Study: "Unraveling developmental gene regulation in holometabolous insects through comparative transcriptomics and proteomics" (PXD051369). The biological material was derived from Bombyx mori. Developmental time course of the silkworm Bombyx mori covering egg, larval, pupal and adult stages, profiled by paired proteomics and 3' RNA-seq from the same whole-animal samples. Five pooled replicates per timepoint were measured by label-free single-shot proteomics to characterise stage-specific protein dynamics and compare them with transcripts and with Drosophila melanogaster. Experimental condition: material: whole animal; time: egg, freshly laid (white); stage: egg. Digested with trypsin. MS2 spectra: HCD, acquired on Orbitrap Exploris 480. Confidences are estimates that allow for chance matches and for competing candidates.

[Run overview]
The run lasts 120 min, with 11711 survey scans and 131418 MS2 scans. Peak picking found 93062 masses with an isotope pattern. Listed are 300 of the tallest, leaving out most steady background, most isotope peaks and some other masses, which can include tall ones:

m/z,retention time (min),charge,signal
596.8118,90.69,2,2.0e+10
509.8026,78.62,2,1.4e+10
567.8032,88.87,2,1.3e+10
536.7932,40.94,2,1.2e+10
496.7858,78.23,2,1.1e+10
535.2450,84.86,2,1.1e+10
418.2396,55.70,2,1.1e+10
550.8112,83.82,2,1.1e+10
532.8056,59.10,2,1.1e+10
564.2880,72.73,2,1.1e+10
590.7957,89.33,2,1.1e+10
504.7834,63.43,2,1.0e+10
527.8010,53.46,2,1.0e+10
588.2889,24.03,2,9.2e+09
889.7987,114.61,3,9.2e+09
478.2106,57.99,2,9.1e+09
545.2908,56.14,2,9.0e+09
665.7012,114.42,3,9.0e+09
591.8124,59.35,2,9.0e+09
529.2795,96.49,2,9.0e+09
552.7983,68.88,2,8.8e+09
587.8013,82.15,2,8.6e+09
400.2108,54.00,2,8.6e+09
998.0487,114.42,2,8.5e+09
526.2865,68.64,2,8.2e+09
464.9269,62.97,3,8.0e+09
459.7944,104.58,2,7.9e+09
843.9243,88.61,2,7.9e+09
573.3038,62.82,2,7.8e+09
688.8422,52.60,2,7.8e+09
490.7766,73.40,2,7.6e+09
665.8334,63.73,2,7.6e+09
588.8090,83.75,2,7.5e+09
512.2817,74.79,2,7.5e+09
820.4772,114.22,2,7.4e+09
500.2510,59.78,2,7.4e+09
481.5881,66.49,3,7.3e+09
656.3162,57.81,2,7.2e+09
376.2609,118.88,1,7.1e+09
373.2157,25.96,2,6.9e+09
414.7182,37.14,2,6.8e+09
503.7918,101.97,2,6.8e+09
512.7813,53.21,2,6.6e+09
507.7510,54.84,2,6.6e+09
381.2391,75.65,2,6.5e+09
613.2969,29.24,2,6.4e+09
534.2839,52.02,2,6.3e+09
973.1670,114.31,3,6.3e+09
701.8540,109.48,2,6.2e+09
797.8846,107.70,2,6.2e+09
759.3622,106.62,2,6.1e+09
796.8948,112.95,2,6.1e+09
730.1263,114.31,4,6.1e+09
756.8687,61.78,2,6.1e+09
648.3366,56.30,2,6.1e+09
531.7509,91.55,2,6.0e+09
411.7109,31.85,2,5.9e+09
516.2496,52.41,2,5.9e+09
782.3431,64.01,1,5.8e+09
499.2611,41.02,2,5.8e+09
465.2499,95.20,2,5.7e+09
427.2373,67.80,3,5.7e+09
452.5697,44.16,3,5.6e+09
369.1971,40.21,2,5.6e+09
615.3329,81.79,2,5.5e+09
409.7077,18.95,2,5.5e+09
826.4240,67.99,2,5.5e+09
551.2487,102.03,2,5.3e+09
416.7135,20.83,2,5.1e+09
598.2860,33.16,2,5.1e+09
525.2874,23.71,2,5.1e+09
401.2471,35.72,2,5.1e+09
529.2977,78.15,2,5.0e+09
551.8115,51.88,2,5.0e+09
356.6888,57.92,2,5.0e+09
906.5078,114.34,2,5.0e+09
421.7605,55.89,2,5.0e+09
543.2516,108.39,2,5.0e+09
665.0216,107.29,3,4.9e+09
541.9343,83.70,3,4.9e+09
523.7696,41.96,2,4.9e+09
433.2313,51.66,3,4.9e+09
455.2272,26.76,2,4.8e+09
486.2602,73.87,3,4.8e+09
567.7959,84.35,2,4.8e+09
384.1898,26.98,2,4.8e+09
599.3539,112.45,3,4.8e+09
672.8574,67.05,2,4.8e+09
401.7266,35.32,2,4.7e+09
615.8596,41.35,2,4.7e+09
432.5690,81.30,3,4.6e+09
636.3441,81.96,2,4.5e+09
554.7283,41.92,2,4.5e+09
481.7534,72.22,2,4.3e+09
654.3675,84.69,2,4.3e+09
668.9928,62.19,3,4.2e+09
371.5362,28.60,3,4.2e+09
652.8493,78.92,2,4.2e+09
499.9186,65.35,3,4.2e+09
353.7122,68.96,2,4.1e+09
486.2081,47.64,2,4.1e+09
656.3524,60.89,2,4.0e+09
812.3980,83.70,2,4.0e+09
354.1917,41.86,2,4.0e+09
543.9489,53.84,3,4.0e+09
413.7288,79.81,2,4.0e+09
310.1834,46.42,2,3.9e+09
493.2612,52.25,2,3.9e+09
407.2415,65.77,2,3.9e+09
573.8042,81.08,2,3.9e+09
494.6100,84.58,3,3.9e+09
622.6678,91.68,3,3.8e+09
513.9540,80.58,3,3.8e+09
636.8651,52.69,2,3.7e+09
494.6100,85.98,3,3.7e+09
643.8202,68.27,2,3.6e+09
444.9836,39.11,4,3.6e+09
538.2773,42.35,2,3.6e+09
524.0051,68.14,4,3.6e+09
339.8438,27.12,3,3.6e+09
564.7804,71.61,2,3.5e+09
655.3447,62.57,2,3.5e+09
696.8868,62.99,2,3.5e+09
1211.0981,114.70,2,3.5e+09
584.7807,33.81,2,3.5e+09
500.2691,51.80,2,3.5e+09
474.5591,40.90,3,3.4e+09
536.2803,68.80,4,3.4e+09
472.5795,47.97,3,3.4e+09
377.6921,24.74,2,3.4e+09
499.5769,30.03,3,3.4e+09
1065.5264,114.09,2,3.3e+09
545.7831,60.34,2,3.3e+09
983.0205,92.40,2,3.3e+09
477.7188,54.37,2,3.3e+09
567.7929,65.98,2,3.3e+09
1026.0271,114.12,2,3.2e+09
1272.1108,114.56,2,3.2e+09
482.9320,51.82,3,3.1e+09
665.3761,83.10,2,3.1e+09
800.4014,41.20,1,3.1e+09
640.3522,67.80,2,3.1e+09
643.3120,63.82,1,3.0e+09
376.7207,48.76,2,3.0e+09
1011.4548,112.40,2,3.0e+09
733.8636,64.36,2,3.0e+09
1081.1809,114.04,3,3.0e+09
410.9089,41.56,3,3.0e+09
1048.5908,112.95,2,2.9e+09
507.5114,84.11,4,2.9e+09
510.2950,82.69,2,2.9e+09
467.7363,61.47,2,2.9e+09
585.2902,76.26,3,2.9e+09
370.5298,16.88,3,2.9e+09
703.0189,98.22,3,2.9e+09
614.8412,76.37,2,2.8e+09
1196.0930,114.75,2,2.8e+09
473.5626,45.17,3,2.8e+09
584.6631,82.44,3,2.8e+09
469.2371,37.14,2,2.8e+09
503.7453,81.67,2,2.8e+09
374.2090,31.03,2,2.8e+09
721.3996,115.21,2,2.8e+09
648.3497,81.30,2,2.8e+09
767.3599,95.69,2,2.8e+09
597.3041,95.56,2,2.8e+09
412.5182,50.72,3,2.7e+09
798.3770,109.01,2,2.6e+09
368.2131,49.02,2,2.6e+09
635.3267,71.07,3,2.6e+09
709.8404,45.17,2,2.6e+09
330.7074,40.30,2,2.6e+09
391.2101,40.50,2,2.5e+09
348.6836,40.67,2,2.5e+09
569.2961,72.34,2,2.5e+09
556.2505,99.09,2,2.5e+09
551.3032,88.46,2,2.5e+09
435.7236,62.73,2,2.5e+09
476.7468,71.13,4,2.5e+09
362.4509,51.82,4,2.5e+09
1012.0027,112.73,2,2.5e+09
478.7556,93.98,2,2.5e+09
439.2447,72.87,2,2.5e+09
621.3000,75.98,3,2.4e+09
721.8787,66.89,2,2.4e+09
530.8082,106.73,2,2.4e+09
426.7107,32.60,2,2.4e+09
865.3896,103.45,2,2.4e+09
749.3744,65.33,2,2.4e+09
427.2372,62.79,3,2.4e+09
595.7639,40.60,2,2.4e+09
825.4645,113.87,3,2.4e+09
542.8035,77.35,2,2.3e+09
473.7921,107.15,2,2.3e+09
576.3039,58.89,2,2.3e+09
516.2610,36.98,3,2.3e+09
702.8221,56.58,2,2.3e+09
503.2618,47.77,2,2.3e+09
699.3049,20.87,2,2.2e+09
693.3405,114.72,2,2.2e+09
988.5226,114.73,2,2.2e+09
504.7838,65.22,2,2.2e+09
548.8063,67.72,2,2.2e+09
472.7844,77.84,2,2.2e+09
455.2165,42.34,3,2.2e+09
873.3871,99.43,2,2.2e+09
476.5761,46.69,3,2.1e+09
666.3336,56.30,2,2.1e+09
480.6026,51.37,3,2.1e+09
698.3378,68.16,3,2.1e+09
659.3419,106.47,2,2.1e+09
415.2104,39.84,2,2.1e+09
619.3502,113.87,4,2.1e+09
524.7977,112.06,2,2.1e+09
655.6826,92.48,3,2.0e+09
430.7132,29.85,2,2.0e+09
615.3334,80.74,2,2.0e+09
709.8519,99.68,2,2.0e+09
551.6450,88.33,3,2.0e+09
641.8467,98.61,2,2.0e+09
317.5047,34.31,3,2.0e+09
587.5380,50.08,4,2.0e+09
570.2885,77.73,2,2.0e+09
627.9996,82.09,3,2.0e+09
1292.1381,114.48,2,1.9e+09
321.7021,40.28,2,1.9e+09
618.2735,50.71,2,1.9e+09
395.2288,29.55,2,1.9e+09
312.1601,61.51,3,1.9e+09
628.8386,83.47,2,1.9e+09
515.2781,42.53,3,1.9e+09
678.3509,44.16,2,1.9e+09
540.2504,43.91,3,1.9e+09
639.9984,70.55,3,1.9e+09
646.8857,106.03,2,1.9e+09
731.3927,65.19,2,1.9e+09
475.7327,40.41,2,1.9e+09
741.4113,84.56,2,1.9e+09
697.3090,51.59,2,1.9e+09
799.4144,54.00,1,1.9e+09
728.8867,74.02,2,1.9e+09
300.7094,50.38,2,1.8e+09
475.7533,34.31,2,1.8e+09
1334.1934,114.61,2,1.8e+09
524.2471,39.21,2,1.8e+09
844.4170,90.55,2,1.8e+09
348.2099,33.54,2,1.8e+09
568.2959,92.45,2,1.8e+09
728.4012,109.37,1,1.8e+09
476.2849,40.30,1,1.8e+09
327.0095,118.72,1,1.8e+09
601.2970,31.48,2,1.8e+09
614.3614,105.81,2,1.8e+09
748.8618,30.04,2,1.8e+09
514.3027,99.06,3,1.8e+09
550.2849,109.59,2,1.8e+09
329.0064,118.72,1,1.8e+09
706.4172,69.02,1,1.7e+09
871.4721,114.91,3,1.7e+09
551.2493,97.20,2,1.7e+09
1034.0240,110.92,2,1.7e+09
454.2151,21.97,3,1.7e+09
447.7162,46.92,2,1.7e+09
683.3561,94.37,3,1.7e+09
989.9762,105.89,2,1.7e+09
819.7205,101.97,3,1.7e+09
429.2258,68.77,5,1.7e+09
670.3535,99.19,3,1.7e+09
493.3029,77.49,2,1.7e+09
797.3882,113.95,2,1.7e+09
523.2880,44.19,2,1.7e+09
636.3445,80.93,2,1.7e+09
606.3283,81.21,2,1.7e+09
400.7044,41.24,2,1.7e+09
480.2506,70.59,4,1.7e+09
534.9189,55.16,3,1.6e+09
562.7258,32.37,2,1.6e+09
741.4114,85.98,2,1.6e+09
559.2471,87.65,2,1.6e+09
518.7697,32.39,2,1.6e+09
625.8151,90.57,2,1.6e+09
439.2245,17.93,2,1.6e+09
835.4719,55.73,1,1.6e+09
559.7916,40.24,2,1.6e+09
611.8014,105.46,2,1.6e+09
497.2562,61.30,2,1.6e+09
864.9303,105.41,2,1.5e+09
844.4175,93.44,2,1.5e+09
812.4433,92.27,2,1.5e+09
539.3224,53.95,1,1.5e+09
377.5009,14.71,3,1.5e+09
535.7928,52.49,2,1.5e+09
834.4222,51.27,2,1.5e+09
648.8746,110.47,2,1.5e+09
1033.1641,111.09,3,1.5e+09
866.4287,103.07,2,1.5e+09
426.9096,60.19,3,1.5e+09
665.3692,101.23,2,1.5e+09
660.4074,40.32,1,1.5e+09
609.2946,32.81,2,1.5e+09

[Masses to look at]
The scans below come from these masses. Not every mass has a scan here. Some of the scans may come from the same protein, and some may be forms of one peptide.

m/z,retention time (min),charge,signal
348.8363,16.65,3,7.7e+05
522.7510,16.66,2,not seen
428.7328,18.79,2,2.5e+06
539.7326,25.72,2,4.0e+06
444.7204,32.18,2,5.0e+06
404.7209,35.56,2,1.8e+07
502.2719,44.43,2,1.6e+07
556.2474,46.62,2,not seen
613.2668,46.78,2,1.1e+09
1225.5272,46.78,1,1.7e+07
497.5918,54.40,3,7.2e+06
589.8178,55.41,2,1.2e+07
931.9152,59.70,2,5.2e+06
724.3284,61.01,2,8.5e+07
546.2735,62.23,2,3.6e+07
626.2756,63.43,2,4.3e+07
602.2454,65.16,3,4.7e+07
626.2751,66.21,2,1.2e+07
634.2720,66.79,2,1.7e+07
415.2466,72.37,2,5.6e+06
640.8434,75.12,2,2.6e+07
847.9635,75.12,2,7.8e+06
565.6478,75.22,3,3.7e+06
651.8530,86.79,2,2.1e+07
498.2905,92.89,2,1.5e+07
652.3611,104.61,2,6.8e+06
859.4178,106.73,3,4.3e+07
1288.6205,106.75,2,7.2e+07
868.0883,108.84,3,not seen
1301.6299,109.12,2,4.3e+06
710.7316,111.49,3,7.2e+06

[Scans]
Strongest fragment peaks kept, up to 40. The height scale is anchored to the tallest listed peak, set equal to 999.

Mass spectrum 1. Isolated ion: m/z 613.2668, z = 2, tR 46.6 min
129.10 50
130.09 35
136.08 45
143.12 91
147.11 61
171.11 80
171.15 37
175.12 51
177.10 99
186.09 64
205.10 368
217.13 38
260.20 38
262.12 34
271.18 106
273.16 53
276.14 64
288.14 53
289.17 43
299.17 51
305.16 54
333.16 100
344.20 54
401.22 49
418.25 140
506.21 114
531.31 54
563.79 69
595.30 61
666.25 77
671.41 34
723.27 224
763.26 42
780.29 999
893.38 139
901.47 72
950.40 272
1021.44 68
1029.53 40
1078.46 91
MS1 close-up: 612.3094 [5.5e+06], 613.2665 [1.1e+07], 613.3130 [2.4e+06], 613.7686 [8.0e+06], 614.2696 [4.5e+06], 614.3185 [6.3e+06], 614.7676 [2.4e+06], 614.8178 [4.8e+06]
Candidate: FGAGLGGC[+57.0215]GC[+57.0215]GGR
Confidence in the match: 99%
From: Chorion class B (BmCho-121, A0A0K2S372)
Fragment assignments: 143.12 -> GL-CO internal, 171.11 -> GL internal, 175.12 -> y1, 177.10 -> a2, 186.09 -> GAG internal, 205.10 -> b2, 276.14 -> b3, 289.17 -> y3, 299.17 -> GAGL internal, 305.16 -> a4, 333.16 -> b4, 506.21 -> y5, 666.25 -> y6, 723.27 -> y7, 763.26 -> y8-NH3, 780.29 -> y8, 893.38 -> y9, 950.40 -> y10, 1021.44 -> y11, 1078.46 -> y12

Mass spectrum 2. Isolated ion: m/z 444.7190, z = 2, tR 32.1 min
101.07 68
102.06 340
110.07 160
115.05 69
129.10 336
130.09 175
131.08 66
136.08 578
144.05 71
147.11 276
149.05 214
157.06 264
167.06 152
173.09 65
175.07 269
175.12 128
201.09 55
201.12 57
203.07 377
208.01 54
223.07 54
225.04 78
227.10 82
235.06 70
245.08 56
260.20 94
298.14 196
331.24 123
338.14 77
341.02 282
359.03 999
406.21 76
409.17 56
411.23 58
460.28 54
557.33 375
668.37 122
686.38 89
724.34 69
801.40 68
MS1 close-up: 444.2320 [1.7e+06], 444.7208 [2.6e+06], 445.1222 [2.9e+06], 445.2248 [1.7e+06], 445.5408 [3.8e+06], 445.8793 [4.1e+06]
Candidate: SDEPEALK
Confidence in the match: 90%
From: Aspartate--tRNA ligase, cytoplasmic (A0A8R2M3E1)
Fragment assignments: 102.06 -> Imm-E, 129.10 -> y1-H2O, 130.09 -> y1-NH3, 147.11 -> y1, 175.07 -> a2, 203.07 -> b2, 260.20 -> y2, 298.14 -> PEA internal, 331.24 -> y3, 411.23 -> PEAL internal, 460.28 -> y4, 557.33 -> y5, 668.37 -> y6-H2O, 686.38 -> y6, 801.40 -> y7

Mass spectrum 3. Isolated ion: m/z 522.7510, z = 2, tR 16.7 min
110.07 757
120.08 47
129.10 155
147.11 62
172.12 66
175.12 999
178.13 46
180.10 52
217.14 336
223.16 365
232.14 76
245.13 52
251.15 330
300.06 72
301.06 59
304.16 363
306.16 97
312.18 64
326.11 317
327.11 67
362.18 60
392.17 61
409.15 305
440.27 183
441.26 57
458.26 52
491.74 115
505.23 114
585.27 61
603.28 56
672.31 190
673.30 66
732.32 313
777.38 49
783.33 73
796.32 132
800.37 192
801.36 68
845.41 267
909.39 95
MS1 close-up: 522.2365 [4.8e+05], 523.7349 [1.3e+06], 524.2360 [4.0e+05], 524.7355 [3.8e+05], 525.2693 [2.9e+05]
Candidate: MIQSSGEHR
Confidence in the match: 98%
From: Aspartate--tRNA ligase, cytoplasmic (A0A8R2M3E1)
Fragment assignments: 110.07 -> Imm-H, 175.12 -> y1, 217.14 -> a2, 245.13 -> b2, 312.18 -> y2, 392.17 -> y7-NH3²⁺, 585.27 -> y5, 672.31 -> y6, 783.33 -> y7-NH3, 800.37 -> y7

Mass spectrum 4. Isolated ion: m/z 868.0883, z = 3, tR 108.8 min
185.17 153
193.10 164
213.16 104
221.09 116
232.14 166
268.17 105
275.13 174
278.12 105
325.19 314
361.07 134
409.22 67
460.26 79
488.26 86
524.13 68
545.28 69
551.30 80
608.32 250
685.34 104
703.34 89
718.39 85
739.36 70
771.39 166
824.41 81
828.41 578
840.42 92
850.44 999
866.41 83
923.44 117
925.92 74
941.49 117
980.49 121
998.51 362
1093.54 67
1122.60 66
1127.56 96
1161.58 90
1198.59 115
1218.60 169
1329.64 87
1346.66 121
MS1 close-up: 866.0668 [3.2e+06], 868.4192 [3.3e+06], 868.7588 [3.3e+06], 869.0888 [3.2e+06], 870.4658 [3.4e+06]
Candidate: [+26.0157]-AGLGYGTGYGLGYGAGYGLGYGGYVGR
Confidence in the match: 85%
From: a variant or close relative of Chorion class B (BmCho-121, A0A0K2S372)
Fragment assignments: 193.10 -> GY-CO internal, 221.09 -> GY internal, 232.14 -> y2, 268.17 -> b3, 278.12 -> GYG internal, 325.19 -> b4, 460.26 -> a5, 488.26 -> b5, 545.28 -> b6, 551.30 -> y5, 608.32 -> y6, 685.34 -> b8-H2O, 703.34 -> b8, 771.39 -> y7, 828.41 -> y8, 840.42 -> y17²⁺, 866.41 -> b9, 923.44 -> b10, 941.49 -> y9, 998.51 -> y10, 1093.54 -> b12, 1161.58 -> y11, 1218.60 -> y12, 1329.64 -> y14-NH3, 1346.66 -> y14

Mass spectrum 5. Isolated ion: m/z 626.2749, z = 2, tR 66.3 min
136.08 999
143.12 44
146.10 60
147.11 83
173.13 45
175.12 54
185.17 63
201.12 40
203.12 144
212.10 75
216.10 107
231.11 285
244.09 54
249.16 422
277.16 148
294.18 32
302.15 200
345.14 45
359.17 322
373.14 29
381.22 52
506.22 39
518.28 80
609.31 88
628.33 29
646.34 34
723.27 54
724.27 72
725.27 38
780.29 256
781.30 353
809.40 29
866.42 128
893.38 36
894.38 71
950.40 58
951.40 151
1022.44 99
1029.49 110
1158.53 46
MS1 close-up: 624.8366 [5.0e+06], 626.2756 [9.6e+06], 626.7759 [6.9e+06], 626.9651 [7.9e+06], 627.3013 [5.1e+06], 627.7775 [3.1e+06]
Relative to scan 1, this peptide measures about 26.02 Da heavier. Recurring here: that scan's y1, y5, y7, y8, y9 and y10. Moved by the same mass: that scan's b2 to 231.11, b3 to 302.15, b4 to 359.17.
Candidate: [+26.0157]-FGAGLGGC[+57.0215]GC[+57.0215]GGR
Confidence in the match: 90%
From: Chorion class B (BmCho-121, A0A0K2S372)
Fragment assignments: 146.10 -> a1, 175.12 -> y1, 203.12 -> a2, 231.11 -> b2, 302.15 -> b3, 359.17 -> b4, 506.22 -> y5, 723.27 -> y7, 780.29 -> y8, 893.38 -> y9, 950.40 -> y10

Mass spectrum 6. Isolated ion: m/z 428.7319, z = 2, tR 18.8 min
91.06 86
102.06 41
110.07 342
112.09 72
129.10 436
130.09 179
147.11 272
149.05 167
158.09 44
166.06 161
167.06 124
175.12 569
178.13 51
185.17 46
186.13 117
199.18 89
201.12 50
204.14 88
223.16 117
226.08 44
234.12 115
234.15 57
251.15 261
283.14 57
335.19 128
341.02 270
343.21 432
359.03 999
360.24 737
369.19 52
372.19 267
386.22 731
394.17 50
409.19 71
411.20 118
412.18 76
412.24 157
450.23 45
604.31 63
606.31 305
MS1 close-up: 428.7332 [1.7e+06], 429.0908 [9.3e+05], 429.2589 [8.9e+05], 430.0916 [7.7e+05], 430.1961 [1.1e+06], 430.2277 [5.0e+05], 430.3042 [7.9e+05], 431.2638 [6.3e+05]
Candidate: LHGVDTSK
Confidence in the match: 99%
From: Aspartate--tRNA ligase, cytoplasmic (A0A8R2M3E1)
Fragment assignments: 110.07 -> Imm-H, 129.10 -> y1-H2O, 130.09 -> y1-NH3, 147.11 -> y1, 223.16 -> a2, 234.15 -> y2, 251.15 -> b2, 335.19 -> y3, 372.19 -> y7²⁺, 606.31 -> y6

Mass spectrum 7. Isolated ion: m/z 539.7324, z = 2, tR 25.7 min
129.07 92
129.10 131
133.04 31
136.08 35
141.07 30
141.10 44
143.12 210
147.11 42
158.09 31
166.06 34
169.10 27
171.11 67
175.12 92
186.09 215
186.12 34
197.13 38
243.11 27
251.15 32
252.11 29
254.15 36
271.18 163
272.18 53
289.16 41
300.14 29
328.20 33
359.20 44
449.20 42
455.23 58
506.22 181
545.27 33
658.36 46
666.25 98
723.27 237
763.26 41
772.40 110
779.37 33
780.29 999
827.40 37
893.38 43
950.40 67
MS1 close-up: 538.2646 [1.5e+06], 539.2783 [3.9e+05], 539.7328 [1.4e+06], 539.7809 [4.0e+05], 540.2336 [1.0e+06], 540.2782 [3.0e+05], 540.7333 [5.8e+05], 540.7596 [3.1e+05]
Relative to scan 1, the neutral mass is about 147.07 Da lighter. Shared peaks include that scan's y1, y3, y5, y6, y7, y8, y9 and y10. Moved by the same mass: that scan's b3 to 129.07 (b2 here), b4 to 186.09 (b3 here).
Candidate: GAGLGGC[+57.0215]GC[+57.0215]GGR
Confidence in the match: 99%
From: Chorion class B (BmCho-121, A0A0K2S372)
Fragment assignments: 129.07 -> b2, 133.04 -> Imm-C(cam), 143.12 -> GL-CO internal, 158.09 -> a3, 171.11 -> GL internal, 175.12 -> y1, 186.09 -> b3, 289.16 -> y3, 449.20 -> y4, 506.22 -> y5, 666.25 -> y6, 723.27 -> y7, 763.26 -> y8-NH3, 780.29 -> y8, 893.38 -> y9, 950.40 -> y10

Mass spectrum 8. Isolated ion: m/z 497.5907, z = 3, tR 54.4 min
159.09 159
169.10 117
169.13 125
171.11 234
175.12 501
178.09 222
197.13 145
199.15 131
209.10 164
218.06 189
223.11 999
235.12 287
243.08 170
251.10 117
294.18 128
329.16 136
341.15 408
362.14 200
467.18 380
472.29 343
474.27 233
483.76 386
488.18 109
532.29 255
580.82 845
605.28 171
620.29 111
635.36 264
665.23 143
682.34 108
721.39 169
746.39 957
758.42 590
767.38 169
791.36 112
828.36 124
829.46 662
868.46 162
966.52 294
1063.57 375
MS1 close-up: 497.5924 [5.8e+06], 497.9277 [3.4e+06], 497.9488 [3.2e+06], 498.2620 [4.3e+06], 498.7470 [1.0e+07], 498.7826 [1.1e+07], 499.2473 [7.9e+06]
Candidate: LGC[+57.0215]PPHAGGGIGLER
Confidence in the match: 99%
From: Aspartate--tRNA ligase, cytoplasmic (A0A8R2M3E1)
Fragment assignments: 171.11 -> b2, 175.12 -> y1, 294.18 -> y5²⁺, 474.27 -> y4, 483.76 -> y10²⁺, 532.29 -> y11²⁺, 580.82 -> y12²⁺, 758.42 -> y8, 829.46 -> y9, 966.52 -> y10, 1063.57 -> y11

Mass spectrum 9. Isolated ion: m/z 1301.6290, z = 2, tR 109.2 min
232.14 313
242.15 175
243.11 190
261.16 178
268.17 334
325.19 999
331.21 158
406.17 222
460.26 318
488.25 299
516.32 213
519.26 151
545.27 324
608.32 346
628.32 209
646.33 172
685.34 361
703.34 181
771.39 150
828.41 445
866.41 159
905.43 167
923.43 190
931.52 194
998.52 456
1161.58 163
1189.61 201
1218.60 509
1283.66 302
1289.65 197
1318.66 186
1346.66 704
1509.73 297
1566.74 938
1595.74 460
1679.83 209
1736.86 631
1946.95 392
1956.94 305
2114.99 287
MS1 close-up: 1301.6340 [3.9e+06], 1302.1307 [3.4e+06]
Same neutral mass as scan 4, in a different charge state and at about the same time. The peaks in common include that scan's y2, y6, y7, y8, y10, y11, y12 and y14.
Candidate: [+26.0157]-AGLGYGTGYGLGYGAGYGLGYGGYVGR
Confidence in the match: 90%
From: a variant or close relative of Chorion class B (BmCho-121, A0A0K2S372)
Fragment assignments: 232.14 -> y2, 268.17 -> b3, 325.19 -> b4, 331.21 -> y3, 460.26 -> a5, 488.25 -> b5, 545.27 -> b6, 608.32 -> y6, 628.32 -> b7-H2O, 646.33 -> b7, 685.34 -> b8-H2O, 703.34 -> b8, 771.39 -> y7, 828.41 -> y8, 866.41 -> b9, 905.43 -> b10-H2O, 923.43 -> b10, 998.52 -> y10, 1161.58 -> y11, 1218.60 -> y12, 1289.65 -> y13, 1346.66 -> y14, 1509.73 -> y15, 1566.74 -> y16, 1679.83 -> y17, 1736.86 -> y18, 1956.94 -> y20, 2114.99 -> y22

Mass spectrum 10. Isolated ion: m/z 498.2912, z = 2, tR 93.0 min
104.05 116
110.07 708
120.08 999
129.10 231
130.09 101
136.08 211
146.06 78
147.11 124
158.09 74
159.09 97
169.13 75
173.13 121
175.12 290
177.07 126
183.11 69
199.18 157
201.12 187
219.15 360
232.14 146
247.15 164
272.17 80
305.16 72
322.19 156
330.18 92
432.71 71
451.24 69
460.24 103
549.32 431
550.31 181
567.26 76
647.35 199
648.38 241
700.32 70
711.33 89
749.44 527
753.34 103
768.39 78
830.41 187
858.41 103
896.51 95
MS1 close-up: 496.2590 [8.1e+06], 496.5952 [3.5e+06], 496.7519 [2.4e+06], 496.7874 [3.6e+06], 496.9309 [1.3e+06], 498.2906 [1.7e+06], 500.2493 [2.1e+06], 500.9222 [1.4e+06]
Candidate: VFTVGAVFR
Confidence in the match: 99%
From: Aspartate--tRNA ligase, cytoplasmic (A0A8R2M3E1)
Fragment assignments: 120.08 -> Imm-F, 158.09 -> y1-NH3, 173.13 -> TV-CO internal, 175.12 -> y1, 183.11 -> TV-H2O internal, 201.12 -> TV internal, 219.15 -> a2, 247.15 -> b2, 305.16 -> y2-NH3, 322.19 -> y2, 330.18 -> b3-H2O, 549.32 -> y5, 648.38 -> y6, 749.44 -> y7, 896.51 -> y8

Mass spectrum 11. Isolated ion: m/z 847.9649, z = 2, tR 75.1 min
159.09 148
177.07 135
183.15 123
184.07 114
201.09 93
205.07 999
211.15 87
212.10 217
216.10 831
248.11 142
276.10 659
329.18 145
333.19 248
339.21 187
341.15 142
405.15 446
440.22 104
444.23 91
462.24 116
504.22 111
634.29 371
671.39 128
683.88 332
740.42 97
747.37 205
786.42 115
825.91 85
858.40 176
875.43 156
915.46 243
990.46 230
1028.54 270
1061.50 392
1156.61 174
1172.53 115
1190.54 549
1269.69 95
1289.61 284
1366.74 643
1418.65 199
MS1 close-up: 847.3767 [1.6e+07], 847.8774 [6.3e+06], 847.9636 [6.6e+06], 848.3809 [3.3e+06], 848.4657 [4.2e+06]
Candidate: SQLPLQIEDAARPEK
Confidence in the match: 99%
From: Aspartate--tRNA ligase, cytoplasmic (A0A8R2M3E1)
Fragment assignments: 216.10 -> b2, 329.18 -> b3, 339.21 -> QLP internal, 671.39 -> y6, 683.88 -> y12²⁺, 740.42 -> y13²⁺, 786.42 -> y7, 915.46 -> y8, 1028.54 -> y9, 1156.61 -> y10, 1269.69 -> y11, 1366.74 -> y12
Likely interfering peptide: M[+15.9949]GAEVEADQLGDEWK/2 at m/z 847.38, with 205.07 -> b2, 276.10 -> b3, 333.19 -> y2, 405.15 -> b4, 462.24 -> y3, 504.22 -> b5, 634.29 -> y5, 747.37 -> y6, 875.43 -> y7, 990.46 -> y8, 1061.50 -> y9, 1190.54 -> y10, 1289.61 -> y11, 1418.65 -> y12

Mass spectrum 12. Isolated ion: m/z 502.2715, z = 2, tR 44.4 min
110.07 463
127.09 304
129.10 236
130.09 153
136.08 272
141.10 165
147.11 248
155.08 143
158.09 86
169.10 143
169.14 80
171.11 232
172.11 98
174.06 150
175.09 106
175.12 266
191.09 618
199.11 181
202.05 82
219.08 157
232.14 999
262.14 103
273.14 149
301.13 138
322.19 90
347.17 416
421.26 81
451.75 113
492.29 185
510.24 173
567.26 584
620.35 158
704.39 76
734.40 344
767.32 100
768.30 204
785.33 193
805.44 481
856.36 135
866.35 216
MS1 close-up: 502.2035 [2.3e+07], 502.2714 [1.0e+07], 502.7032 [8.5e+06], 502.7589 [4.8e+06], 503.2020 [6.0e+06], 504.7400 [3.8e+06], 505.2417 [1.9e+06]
Candidate: TPANQAVFR
Confidence in the match: 99%
From: Aspartate--tRNA ligase, cytoplasmic (A0A8R2M3E1)
Fragment assignments: 158.09 -> y1-NH3, 171.11 -> a2, 175.12 -> y1, 199.11 -> b2, 322.19 -> y2, 421.26 -> y3, 451.75 -> y8²⁺, 492.29 -> y4, 620.35 -> y5, 734.40 -> y6, 805.44 -> y7

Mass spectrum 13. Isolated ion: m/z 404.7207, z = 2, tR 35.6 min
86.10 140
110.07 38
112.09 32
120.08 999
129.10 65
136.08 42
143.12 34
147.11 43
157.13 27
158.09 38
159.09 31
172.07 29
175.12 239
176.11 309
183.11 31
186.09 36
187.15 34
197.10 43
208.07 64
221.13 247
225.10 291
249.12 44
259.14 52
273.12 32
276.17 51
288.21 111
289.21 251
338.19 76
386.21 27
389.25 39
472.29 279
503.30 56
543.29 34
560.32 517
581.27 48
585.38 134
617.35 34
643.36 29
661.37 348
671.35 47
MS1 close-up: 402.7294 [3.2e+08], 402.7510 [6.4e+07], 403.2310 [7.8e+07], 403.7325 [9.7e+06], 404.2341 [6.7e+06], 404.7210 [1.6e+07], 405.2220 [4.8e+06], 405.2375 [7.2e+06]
Candidate: FTGNITR
Confidence in the match: 99%
From: Aspartate--tRNA ligase, cytoplasmic (A0A8R2M3E1)
Fragment assignments: 86.10 -> Imm-L/I, 112.09 -> Imm-R-NH3, 120.08 -> Imm-F, 158.09 -> y1-NH3, 172.07 -> GN internal, 175.12 -> y1, 221.13 -> a2, 249.12 -> b2, 259.14 -> y2-NH3, 273.12 -> TGN internal, 276.17 -> y2, 386.21 -> TGNI internal, 389.25 -> y3, 503.30 -> y4, 543.29 -> y5-NH3, 560.32 -> y5, 643.36 -> y6-H2O, 661.37 -> y6

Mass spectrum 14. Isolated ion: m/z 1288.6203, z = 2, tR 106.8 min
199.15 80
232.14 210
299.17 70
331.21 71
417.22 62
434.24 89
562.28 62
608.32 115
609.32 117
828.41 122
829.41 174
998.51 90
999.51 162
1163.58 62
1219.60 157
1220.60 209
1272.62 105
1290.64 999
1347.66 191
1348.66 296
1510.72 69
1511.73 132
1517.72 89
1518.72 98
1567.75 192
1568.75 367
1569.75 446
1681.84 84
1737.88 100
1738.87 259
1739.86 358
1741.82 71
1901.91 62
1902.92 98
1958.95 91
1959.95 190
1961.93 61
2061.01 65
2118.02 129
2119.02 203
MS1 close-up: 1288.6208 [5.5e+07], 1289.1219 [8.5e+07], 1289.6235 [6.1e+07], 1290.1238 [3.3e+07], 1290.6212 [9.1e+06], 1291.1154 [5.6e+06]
Relative to scan 4, this peptide measures about 26.02 Da lighter. Shared peaks include that scan's y2, y6, y8 and y10. Moved by the same mass: that scan's b4 to 299.17.
Candidate: AGLGYGTGYGLGYGAGYGLGYGGYVGR
Confidence in the match: 60%
From: a variant or close relative of Chorion class B (BmCho-121, A0A0K2S372), if the peptide is right
Fragment assignments: 232.14 -> y2, 299.17 -> b4, 331.21 -> y3, 608.32 -> y6, 828.41 -> y8, 998.51 -> y10, 1272.62 -> y13-NH3

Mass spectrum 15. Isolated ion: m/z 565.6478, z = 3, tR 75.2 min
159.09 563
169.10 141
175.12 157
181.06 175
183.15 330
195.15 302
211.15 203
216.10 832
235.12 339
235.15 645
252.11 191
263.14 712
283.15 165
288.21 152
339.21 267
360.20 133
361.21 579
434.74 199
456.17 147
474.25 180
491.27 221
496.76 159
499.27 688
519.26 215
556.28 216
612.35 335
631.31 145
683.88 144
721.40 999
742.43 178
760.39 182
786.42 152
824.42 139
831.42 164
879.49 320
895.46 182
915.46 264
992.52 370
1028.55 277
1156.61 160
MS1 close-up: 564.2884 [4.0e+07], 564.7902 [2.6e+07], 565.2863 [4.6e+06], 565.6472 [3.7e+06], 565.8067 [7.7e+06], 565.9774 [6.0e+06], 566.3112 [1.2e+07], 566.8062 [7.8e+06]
Same neutral mass as scan 11, at another charge and at about the same time. Recurring here: scan 11's b2, y7, y8, y9, y10 and y12²⁺.
Candidate: SQLPLQIEDAARPEK
Confidence in the match: 90%
From: Aspartate--tRNA ligase, cytoplasmic (A0A8R2M3E1)
Fragment assignments: 216.10 -> b2, 683.88 -> y12²⁺, 786.42 -> y7, 915.46 -> y8, 1028.55 -> y9, 1156.61 -> y10

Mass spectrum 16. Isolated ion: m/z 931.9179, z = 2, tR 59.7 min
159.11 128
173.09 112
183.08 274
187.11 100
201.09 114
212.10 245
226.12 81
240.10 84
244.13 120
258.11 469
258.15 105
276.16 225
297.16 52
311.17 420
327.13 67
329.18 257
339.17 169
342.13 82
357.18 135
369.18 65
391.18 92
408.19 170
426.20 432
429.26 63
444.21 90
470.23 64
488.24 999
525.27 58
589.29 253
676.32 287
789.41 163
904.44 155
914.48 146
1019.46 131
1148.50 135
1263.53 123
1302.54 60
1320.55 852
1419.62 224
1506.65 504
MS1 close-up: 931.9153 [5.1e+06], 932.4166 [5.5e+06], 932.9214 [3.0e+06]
Candidate: EAGVSVGDEDDLSTPDEK
Confidence in the match: 99%
From: Aspartate--tRNA ligase, cytoplasmic (A0A8R2M3E1)
Fragment assignments: 159.11 -> VS-CO internal, 173.09 -> a2, 183.08 -> b2-H2O, 187.11 -> VS internal, 201.09 -> b2, 226.12 -> GVS-H2O internal, 240.10 -> b3-H2O, 244.13 -> GVS internal, 258.11 -> b3, 258.15 -> y2-H2O, 276.16 -> y2, 329.18 -> a4, 339.17 -> b4-H2O, 342.13 -> PDE internal, 357.18 -> b4, 391.18 -> y3, 426.20 -> b5-H2O, 444.21 -> b5, 470.23 -> y4-H2O, 488.24 -> y4, 525.27 -> b6-H2O, 589.29 -> y5, 676.32 -> y6, 789.41 -> y7, 904.44 -> y8, 1019.46 -> y9, 1148.50 -> y10, 1263.53 -> y11, 1302.54 -> y12-H2O, 1320.55 -> y12, 1419.62 -> y13, 1506.65 -> y14

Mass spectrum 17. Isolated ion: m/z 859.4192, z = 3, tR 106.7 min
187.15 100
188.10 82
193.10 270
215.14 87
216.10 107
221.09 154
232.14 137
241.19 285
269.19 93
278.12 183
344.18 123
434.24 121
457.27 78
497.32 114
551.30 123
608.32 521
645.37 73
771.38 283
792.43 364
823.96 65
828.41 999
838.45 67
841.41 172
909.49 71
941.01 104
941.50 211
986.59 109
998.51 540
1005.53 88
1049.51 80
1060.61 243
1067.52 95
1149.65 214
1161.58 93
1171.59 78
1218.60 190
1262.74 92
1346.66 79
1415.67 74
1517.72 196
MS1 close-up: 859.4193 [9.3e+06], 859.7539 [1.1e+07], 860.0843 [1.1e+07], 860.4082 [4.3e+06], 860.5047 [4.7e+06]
Compared with scan 4, the neutral mass is about 26.01 Da lighter. Recurring here: that scan's y6, y7, y8, y9, y10, y11, y12 and y14. Moved by the same mass: scan 4's b12 to 1067.52.
Candidate: AGLGYGTGYGLGYGAGYGLGYGGYVGR
Confidence in the match: 90%
From: a variant or close relative of Chorion class B (BmCho-121, A0A0K2S372)
Fragment assignments: 193.10 -> GY-CO internal, 216.10 -> GTG internal, 221.09 -> GY internal, 232.14 -> y2, 278.12 -> GYG internal, 551.30 -> y5, 608.32 -> y6, 771.38 -> y7, 828.41 -> y8, 941.50 -> y9, 998.51 -> y10, 1049.51 -> b12-H2O, 1067.52 -> b12, 1161.58 -> y11, 1218.60 -> y12, 1346.66 -> y14, 1415.67 -> b16

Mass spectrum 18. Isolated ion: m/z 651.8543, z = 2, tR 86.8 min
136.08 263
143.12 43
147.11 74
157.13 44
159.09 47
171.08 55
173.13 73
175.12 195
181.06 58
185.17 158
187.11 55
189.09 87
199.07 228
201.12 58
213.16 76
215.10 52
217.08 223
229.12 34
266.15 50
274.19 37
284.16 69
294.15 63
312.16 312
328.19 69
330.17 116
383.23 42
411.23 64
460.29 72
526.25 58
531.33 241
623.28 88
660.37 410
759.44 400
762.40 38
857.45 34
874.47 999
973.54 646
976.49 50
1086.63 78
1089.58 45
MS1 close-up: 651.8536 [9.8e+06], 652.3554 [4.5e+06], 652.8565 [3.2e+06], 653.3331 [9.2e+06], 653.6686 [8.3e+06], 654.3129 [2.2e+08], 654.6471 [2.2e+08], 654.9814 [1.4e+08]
Candidate: ESIVDVEASVVR
Confidence in the match: 99%
From: Aspartate--tRNA ligase, cytoplasmic (A0A8R2M3E1)
Fragment assignments: 173.13 -> SI-CO internal, 175.12 -> y1, 185.17 -> IV-CO internal, 187.11 -> SV internal, 189.09 -> a2, 199.07 -> b2-H2O, 201.12 -> SI internal, 213.16 -> IV internal, 215.10 -> VD internal, 217.08 -> b2, 229.12 -> VE internal, 274.19 -> y2, 312.16 -> b3-H2O, 328.19 -> IVD internal, 330.17 -> b3, 411.23 -> b4-H2O, 460.29 -> y4, 526.25 -> b5-H2O, 531.33 -> y5, 660.37 -> y6, 759.44 -> y7, 857.45 -> y8-NH3, 874.47 -> y8, 973.54 -> y9, 1086.63 -> y10

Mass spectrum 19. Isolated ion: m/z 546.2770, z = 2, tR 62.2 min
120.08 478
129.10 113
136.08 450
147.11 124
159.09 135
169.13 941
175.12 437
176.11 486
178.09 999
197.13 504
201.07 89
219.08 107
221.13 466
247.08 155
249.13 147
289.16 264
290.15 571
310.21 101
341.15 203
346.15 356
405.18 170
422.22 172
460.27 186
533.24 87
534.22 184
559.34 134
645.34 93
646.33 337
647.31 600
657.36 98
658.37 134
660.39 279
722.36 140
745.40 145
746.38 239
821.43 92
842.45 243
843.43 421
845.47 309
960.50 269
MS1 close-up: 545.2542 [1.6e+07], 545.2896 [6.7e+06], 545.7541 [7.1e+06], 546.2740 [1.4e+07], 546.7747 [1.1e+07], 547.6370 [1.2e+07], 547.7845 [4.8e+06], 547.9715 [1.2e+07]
Candidate: MDGQTVWVR
Confidence in the match: 90%
From: Aspartate--tRNA ligase, cytoplasmic (A0A8R2M3E1)
Fragment assignments: 159.09 -> Imm-W, 175.12 -> y1, 219.08 -> a2, 247.08 -> b2, 460.27 -> y3, 559.34 -> y4, 660.39 -> y5, 845.47 -> y7, 960.50 -> y8

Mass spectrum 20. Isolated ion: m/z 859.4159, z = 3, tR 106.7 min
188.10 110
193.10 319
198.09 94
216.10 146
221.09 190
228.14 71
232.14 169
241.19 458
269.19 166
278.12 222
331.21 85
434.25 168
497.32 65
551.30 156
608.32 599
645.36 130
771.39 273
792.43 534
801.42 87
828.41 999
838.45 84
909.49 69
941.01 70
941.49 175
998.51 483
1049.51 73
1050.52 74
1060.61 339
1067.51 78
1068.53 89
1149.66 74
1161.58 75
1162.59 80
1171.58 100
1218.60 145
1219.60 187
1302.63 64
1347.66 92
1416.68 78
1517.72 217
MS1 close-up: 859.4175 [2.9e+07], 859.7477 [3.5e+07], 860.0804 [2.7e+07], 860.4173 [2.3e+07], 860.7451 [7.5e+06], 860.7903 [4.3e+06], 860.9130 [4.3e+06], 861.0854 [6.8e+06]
The same precursor as scan 17 and at about the same time. Recurring here: scan 17's y5, y6, y7, y8, y9, y10, y11 and y12.
Candidate: AGLGYGTGYGLGYGAGYGLGYGGYVGR
Confidence in the match: 90%
From: a variant or close relative of Chorion class B (BmCho-121, A0A0K2S372)
Fragment assignments: 193.10 -> GY-CO internal, 198.09 -> GTG-H2O internal, 216.10 -> GTG internal, 221.09 -> GY internal, 228.14 -> GLG internal, 232.14 -> y2, 278.12 -> GYG internal, 331.21 -> y3, 551.30 -> y5, 608.32 -> y6, 771.39 -> y7, 828.41 -> y8, 941.49 -> y9, 998.51 -> y10, 1049.51 -> b12-H2O, 1050.52 -> b12-H2O M+1, 1067.51 -> b12, 1068.53 -> b12 M+1, 1161.58 -> y11, 1162.59 -> y11 M+1, 1218.60 -> y12, 1219.60 -> y12 M+1

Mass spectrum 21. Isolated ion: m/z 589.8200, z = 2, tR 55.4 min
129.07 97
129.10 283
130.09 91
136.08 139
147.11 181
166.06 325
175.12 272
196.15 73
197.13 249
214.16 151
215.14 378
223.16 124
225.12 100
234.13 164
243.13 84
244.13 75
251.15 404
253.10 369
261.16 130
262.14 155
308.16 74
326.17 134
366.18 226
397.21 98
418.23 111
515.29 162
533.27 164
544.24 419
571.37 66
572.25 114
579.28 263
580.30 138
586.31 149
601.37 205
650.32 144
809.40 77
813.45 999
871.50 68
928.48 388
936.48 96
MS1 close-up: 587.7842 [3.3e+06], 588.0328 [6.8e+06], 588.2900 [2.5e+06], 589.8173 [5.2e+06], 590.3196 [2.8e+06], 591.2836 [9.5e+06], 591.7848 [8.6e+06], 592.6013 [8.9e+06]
Candidate: IHDPDLLAER
Confidence in the match: 90%
From: Aspartate--tRNA ligase, cytoplasmic (A0A8R2M3E1)
Fragment assignments: 175.12 -> y1, 223.16 -> a2, 251.15 -> b2, 326.17 -> PDL internal, 366.18 -> b3, 533.27 -> y9²⁺, 601.37 -> y5, 813.45 -> y7, 928.48 -> y8

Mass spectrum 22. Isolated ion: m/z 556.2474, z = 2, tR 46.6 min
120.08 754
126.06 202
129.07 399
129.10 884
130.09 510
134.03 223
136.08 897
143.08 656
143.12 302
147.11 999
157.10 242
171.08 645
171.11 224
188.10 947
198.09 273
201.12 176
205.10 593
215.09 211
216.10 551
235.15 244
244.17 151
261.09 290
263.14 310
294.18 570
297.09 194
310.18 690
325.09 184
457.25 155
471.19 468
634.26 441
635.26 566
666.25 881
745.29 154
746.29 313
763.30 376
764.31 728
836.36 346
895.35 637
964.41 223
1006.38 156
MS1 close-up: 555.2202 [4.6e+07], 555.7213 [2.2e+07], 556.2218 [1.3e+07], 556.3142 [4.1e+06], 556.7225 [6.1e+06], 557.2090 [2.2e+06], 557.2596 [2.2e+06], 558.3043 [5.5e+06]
Relative to scan 1, this peptide measures about 114.04 Da lighter. The peaks in common include scan 1's b2. Shifted by that mass: that scan's y8 to 666.25, y10 to 836.36, y12 to 964.41.
Candidate: FGAGLGGCGCGGR
Confidence in the match: 75%
From: Chorion class B (BmCho-121, A0A0K2S372), if the peptide is right
Fragment assignments: 120.08 -> Imm-F, 205.10 -> b2, 666.25 -> y8, 836.36 -> y10, 964.41 -> y12

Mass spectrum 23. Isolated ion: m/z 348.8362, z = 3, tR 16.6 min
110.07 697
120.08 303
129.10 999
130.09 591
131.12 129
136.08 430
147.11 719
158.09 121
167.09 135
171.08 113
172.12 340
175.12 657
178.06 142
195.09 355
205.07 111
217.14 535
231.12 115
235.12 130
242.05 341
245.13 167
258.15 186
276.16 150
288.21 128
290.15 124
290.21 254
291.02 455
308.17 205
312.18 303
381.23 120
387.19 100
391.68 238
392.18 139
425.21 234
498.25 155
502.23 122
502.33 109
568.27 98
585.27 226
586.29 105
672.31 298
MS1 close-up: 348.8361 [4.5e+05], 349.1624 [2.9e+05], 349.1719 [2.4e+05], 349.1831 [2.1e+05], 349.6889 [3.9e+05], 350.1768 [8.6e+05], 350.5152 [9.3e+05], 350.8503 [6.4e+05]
Same neutral mass as scan 3, at another charge and at about the same time. Shared peaks include scan 3's b2, y1, y2, y5 and y6.
Candidate: MIQSSGEHR
Confidence in the match: 99%
From: Aspartate--tRNA ligase, cytoplasmic (A0A8R2M3E1)
Fragment assignments: 110.07 -> Imm-H, 158.09 -> y1-NH3, 175.12 -> y1, 217.14 -> a2, 245.13 -> b2, 312.18 -> y2, 391.68 -> y7-H2O²⁺, 392.18 -> y7-NH3²⁺, 498.25 -> y4, 585.27 -> y5, 672.31 -> y6

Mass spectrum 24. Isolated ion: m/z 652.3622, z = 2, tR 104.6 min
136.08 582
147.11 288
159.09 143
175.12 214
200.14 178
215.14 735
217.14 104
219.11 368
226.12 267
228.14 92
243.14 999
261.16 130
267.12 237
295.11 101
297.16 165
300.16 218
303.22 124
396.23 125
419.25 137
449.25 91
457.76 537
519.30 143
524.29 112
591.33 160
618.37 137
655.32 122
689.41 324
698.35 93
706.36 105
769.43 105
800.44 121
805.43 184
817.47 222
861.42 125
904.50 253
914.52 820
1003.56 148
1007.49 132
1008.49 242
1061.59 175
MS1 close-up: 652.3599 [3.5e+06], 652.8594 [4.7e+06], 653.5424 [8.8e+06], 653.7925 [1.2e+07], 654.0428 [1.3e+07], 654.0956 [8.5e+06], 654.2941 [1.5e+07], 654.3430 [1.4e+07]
Candidate: LEFPQAVQMLK
Confidence in the match: 99%
From: Aspartate--tRNA ligase, cytoplasmic (A0A8R2M3E1)
Fragment assignments: 147.11 -> y1, 200.14 -> VQ-CO internal, 215.14 -> a2, 226.12 -> PQ internal, 228.14 -> VQ internal, 243.14 -> b2, 297.16 -> PQA internal, 396.23 -> PQAV internal, 449.25 -> y8-NH3²⁺, 457.76 -> y8²⁺, 519.30 -> y4, 524.29 -> PQAVQ internal, 618.37 -> y5, 689.41 -> y6, 800.44 -> y7-NH3, 817.47 -> y7, 914.52 -> y8, 1061.59 -> y9

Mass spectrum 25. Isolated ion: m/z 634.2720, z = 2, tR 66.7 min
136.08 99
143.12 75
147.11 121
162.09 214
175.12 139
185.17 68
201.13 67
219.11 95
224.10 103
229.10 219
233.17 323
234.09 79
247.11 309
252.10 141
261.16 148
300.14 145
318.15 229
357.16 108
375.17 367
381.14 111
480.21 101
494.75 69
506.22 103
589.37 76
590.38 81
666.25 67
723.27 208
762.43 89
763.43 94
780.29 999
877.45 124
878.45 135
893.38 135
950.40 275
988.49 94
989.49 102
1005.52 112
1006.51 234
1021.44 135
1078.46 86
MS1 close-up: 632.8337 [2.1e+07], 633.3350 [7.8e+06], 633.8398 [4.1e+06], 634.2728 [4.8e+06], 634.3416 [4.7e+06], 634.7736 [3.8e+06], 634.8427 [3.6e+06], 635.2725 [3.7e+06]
Relative to scan 1, this peptide measures about 42.01 Da heavier. The peaks in common include scan 1's y5, y6, y7, y8, y9, y10, y11 and y12. Moved by the same mass: that scan's b2 to 247.11, b3 to 318.15, b4 to 375.17.
Candidate: [+42.0106]-FGAGLGGC[+57.0215]GC[+57.0215]GGR
Confidence in the match: 85%
From: Chorion class B (BmCho-121, A0A0K2S372)
Fragment assignments: 162.09 -> a1, 175.12 -> y1, 219.11 -> a2, 229.10 -> b2-H2O, 247.11 -> b2, 300.14 -> b3-H2O, 318.15 -> b3, 357.16 -> b4-H2O, 375.17 -> b4, 506.22 -> y5, 666.25 -> y6, 723.27 -> y7, 780.29 -> y8, 893.38 -> y9, 950.40 -> y10, 1021.44 -> y11, 1078.46 -> y12

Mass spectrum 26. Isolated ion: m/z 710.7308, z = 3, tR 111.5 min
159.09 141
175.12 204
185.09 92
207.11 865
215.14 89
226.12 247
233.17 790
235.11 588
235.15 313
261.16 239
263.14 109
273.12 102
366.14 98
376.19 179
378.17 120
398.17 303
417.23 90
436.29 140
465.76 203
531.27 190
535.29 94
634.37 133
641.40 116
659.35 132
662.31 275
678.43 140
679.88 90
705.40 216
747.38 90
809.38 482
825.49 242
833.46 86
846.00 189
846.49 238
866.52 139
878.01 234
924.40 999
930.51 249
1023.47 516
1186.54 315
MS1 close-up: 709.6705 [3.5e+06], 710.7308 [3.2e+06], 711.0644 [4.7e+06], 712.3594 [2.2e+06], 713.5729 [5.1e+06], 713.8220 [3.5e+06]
Candidate: FLDPPLKLEFPQAVQM[+15.9949]LK
Confidence in the match: 90%
From: Aspartate--tRNA ligase, cytoplasmic (A0A8R2M3E1)
Fragment assignments: 233.17 -> a2, 261.16 -> b2, 376.19 -> b3, 436.29 -> PPLK internal, 465.76 -> y8²⁺, 535.29 -> y4, 634.37 -> y5, 641.40 -> y6-CH4SO, 678.43 -> PPLKLE internal, 705.40 -> y6, 833.46 -> y7, 846.00 -> y15-CH4SO²⁺, 866.52 -> y8-CH4SO, 878.01 -> y15²⁺, 930.51 -> y8

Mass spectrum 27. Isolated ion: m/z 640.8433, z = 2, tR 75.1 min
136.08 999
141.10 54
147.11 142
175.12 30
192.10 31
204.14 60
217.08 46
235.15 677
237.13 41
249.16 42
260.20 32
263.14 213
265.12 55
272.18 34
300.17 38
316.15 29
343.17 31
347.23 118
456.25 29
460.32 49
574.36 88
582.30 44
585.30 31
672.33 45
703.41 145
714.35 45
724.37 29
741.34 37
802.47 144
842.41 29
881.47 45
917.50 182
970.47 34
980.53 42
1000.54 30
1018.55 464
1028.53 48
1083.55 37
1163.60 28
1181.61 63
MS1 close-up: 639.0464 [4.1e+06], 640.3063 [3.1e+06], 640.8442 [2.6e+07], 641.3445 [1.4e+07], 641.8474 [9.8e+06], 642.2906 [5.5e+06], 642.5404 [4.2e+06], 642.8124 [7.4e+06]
Candidate: VYTDVENLSIK
Confidence in the match: 99%
From: Aspartate--tRNA ligase, cytoplasmic (A0A8R2M3E1)
Fragment assignments: 136.08 -> Imm-Y, 147.11 -> y1, 217.08 -> TD internal, 235.15 -> a2, 237.13 -> YT-CO internal, 260.20 -> y2, 263.14 -> b2, 265.12 -> YT internal, 316.15 -> TDV internal, 347.23 -> y3, 460.32 -> y4, 574.36 -> y5, 582.30 -> y10-H2O²⁺, 703.41 -> y6, 802.47 -> y7, 917.50 -> y8, 1000.54 -> y9-H2O, 1018.55 -> y9, 1163.60 -> y10-H2O, 1181.61 -> y10

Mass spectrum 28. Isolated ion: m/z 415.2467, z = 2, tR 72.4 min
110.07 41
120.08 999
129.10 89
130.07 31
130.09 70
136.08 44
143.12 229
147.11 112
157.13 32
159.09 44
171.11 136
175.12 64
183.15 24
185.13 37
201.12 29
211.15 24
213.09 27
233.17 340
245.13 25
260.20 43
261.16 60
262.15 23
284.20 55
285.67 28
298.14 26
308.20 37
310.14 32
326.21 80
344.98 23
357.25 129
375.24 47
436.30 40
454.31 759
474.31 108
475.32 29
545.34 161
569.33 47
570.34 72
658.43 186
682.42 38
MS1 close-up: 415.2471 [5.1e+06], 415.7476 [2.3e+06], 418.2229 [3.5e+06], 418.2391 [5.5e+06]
Candidate: FLDPPLK
Confidence in the match: 99%
From: Aspartate--tRNA ligase, cytoplasmic (A0A8R2M3E1)
Fragment assignments: 120.08 -> Imm-F, 129.10 -> y1-H2O, 130.09 -> y1-NH3, 147.11 -> y1, 183.15 -> PL-CO internal, 211.15 -> PL internal, 213.09 -> DP internal, 233.17 -> a2, 260.20 -> y2, 261.16 -> b2, 308.20 -> PPL internal, 310.14 -> DPP internal, 357.25 -> y3, 436.30 -> y4-H2O, 454.31 -> y4, 569.33 -> y5, 682.42 -> y6
Likely interfering peptide: AVLAVLSR/2 at m/z 414.77, with 171.11 -> b2, 175.12 -> y1, 262.15 -> y2, 284.20 -> b3, 375.24 -> y3, 474.31 -> y4, 545.34 -> y5, 658.43 -> y6

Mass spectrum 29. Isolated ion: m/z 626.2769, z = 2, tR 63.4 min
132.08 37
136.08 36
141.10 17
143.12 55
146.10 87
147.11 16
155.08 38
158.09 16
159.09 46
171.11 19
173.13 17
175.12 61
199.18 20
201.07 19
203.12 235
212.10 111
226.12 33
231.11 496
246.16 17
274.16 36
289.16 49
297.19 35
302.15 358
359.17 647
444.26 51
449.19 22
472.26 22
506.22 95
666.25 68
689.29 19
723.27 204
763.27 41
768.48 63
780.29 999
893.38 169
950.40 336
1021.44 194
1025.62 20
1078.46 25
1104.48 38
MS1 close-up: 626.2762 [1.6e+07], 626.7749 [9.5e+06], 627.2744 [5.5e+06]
The same precursor as scan 5, but 3 min earlier. Recurring here: that scan's b3, b4, y1, y5, y7, y8, y9 and y10.
Candidate: [+26.0157]-FGAGLGGC[+57.0215]GC[+57.0215]GGR
Confidence in the match: 90%
From: Chorion class B (BmCho-121, A0A0K2S372)
Fragment assignments: 143.12 -> GL-CO internal, 146.10 -> a1, 158.09 -> y1-NH3, 171.11 -> GL internal, 175.12 -> y1, 203.12 -> a2, 231.11 -> b2, 274.16 -> a3, 289.16 -> y3, 302.15 -> b3, 359.17 -> b4, 444.26 -> a5, 449.19 -> y4, 472.26 -> b5, 506.22 -> y5, 666.25 -> y6, 723.27 -> y7, 763.27 -> y8-NH3, 780.29 -> y8, 893.38 -> y9, 950.40 -> y10, 1021.44 -> y11, 1078.46 -> y12

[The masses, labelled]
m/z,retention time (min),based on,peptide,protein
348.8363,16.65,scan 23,MIQSSGEHR,"Aspartate--tRNA ligase, cytoplasmic (A0A8R2M3E1)"
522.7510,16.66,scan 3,MIQSSGEHR,"Aspartate--tRNA ligase, cytoplasmic (A0A8R2M3E1)"
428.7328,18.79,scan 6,LHGVDTSK,"Aspartate--tRNA ligase, cytoplasmic (A0A8R2M3E1)"
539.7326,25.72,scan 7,GAGLGGC[+57.0215]GC[+57.0215]GGR,BmCho-121
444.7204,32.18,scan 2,SDEPEALK,"Aspartate--tRNA ligase, cytoplasmic (A0A8R2M3E1)"
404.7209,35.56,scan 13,FTGNITR,"Aspartate--tRNA ligase, cytoplasmic (A0A8R2M3E1)"
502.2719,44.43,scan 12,TPANQAVFR,"Aspartate--tRNA ligase, cytoplasmic (A0A8R2M3E1)"
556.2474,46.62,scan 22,FGAGLGGCGCGGR (uncertain),"BmCho-121, if the peptide is right"
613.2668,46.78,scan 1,FGAGLGGC[+57.0215]GC[+57.0215]GGR,BmCho-121
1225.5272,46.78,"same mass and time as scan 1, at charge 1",FGAGLGGC[+57.0215]GC[+57.0215]GGR,BmCho-121
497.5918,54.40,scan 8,LGC[+57.0215]PPHAGGGIGLER,"Aspartate--tRNA ligase, cytoplasmic (A0A8R2M3E1)"
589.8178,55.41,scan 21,IHDPDLLAER,"Aspartate--tRNA ligase, cytoplasmic (A0A8R2M3E1)"
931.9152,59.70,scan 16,EAGVSVGDEDDLSTPDEK,"Aspartate--tRNA ligase, cytoplasmic (A0A8R2M3E1)"
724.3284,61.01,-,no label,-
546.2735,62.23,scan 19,MDGQTVWVR,"Aspartate--tRNA ligase, cytoplasmic (A0A8R2M3E1)"
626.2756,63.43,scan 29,[+26.0157]-FGAGLGGC[+57.0215]GC[+57.0215]GGR,BmCho-121
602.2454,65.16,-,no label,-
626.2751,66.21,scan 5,[+26.0157]-FGAGLGGC[+57.0215]GC[+57.0215]GGR,BmCho-121
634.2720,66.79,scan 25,[+42.0106]-FGAGLGGC[+57.0215]GC[+57.0215]GGR,BmCho-121
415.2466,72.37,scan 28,FLDPPLK,"Aspartate--tRNA ligase, cytoplasmic (A0A8R2M3E1)"
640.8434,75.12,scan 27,VYTDVENLSIK,"Aspartate--tRNA ligase, cytoplasmic (A0A8R2M3E1)"
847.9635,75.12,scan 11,SQLPLQIEDAARPEK,"Aspartate--tRNA ligase, cytoplasmic (A0A8R2M3E1)"
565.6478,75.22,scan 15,SQLPLQIEDAARPEK,"Aspartate--tRNA ligase, cytoplasmic (A0A8R2M3E1)"
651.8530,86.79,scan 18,ESIVDVEASVVR,"Aspartate--tRNA ligase, cytoplasmic (A0A8R2M3E1)"
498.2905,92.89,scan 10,VFTVGAVFR,"Aspartate--tRNA ligase, cytoplasmic (A0A8R2M3E1)"
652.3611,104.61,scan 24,LEFPQAVQMLK,"Aspartate--tRNA ligase, cytoplasmic (A0A8R2M3E1)"
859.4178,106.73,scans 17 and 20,AGLGYGTGYGLGYGAGYGLGYGGYVGR,a variant or close relative of BmCho-121
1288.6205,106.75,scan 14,AGLGYGTGYGLGYGAGYGLGYGGYVGR (uncertain),"a variant or close relative of BmCho-121, if the peptide is right"
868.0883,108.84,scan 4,[+26.0157]-AGLGYGTGYGLGYGAGYGLGYGGYVGR,a variant or close relative of BmCho-121
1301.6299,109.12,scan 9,[+26.0157]-AGLGYGTGYGLGYGAGYGLGYGGYVGR,a variant or close relative of BmCho-121
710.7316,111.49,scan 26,FLDPPLKLEFPQAVQM[+15.9949]LK,"Aspartate--tRNA ligase, cytoplasmic (A0A8R2M3E1)"

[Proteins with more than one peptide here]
- Scans 1, 4, 5, 7, 9, 17, 20, 25 and 29: 3 peptides of Chorion class B (BmCho-121, A0A0K2S372) or of its close relatives. Scans 14 and 22 may belong here too.
- Scans 2, 3, 6, 8, 10, 11, 12, 13, 15, 16, 18, 19, 21, 23, 24, 26, 27 and 28: 16 peptides of Aspartate--tRNA ligase, cytoplasmic (A0A8R2M3E1). These scans cover residues 62-70, 73-92, 135-153, 181-203, 221-229, 297-305, 371-406, 464-473, 476-483 and 493-507 of its 533 residues.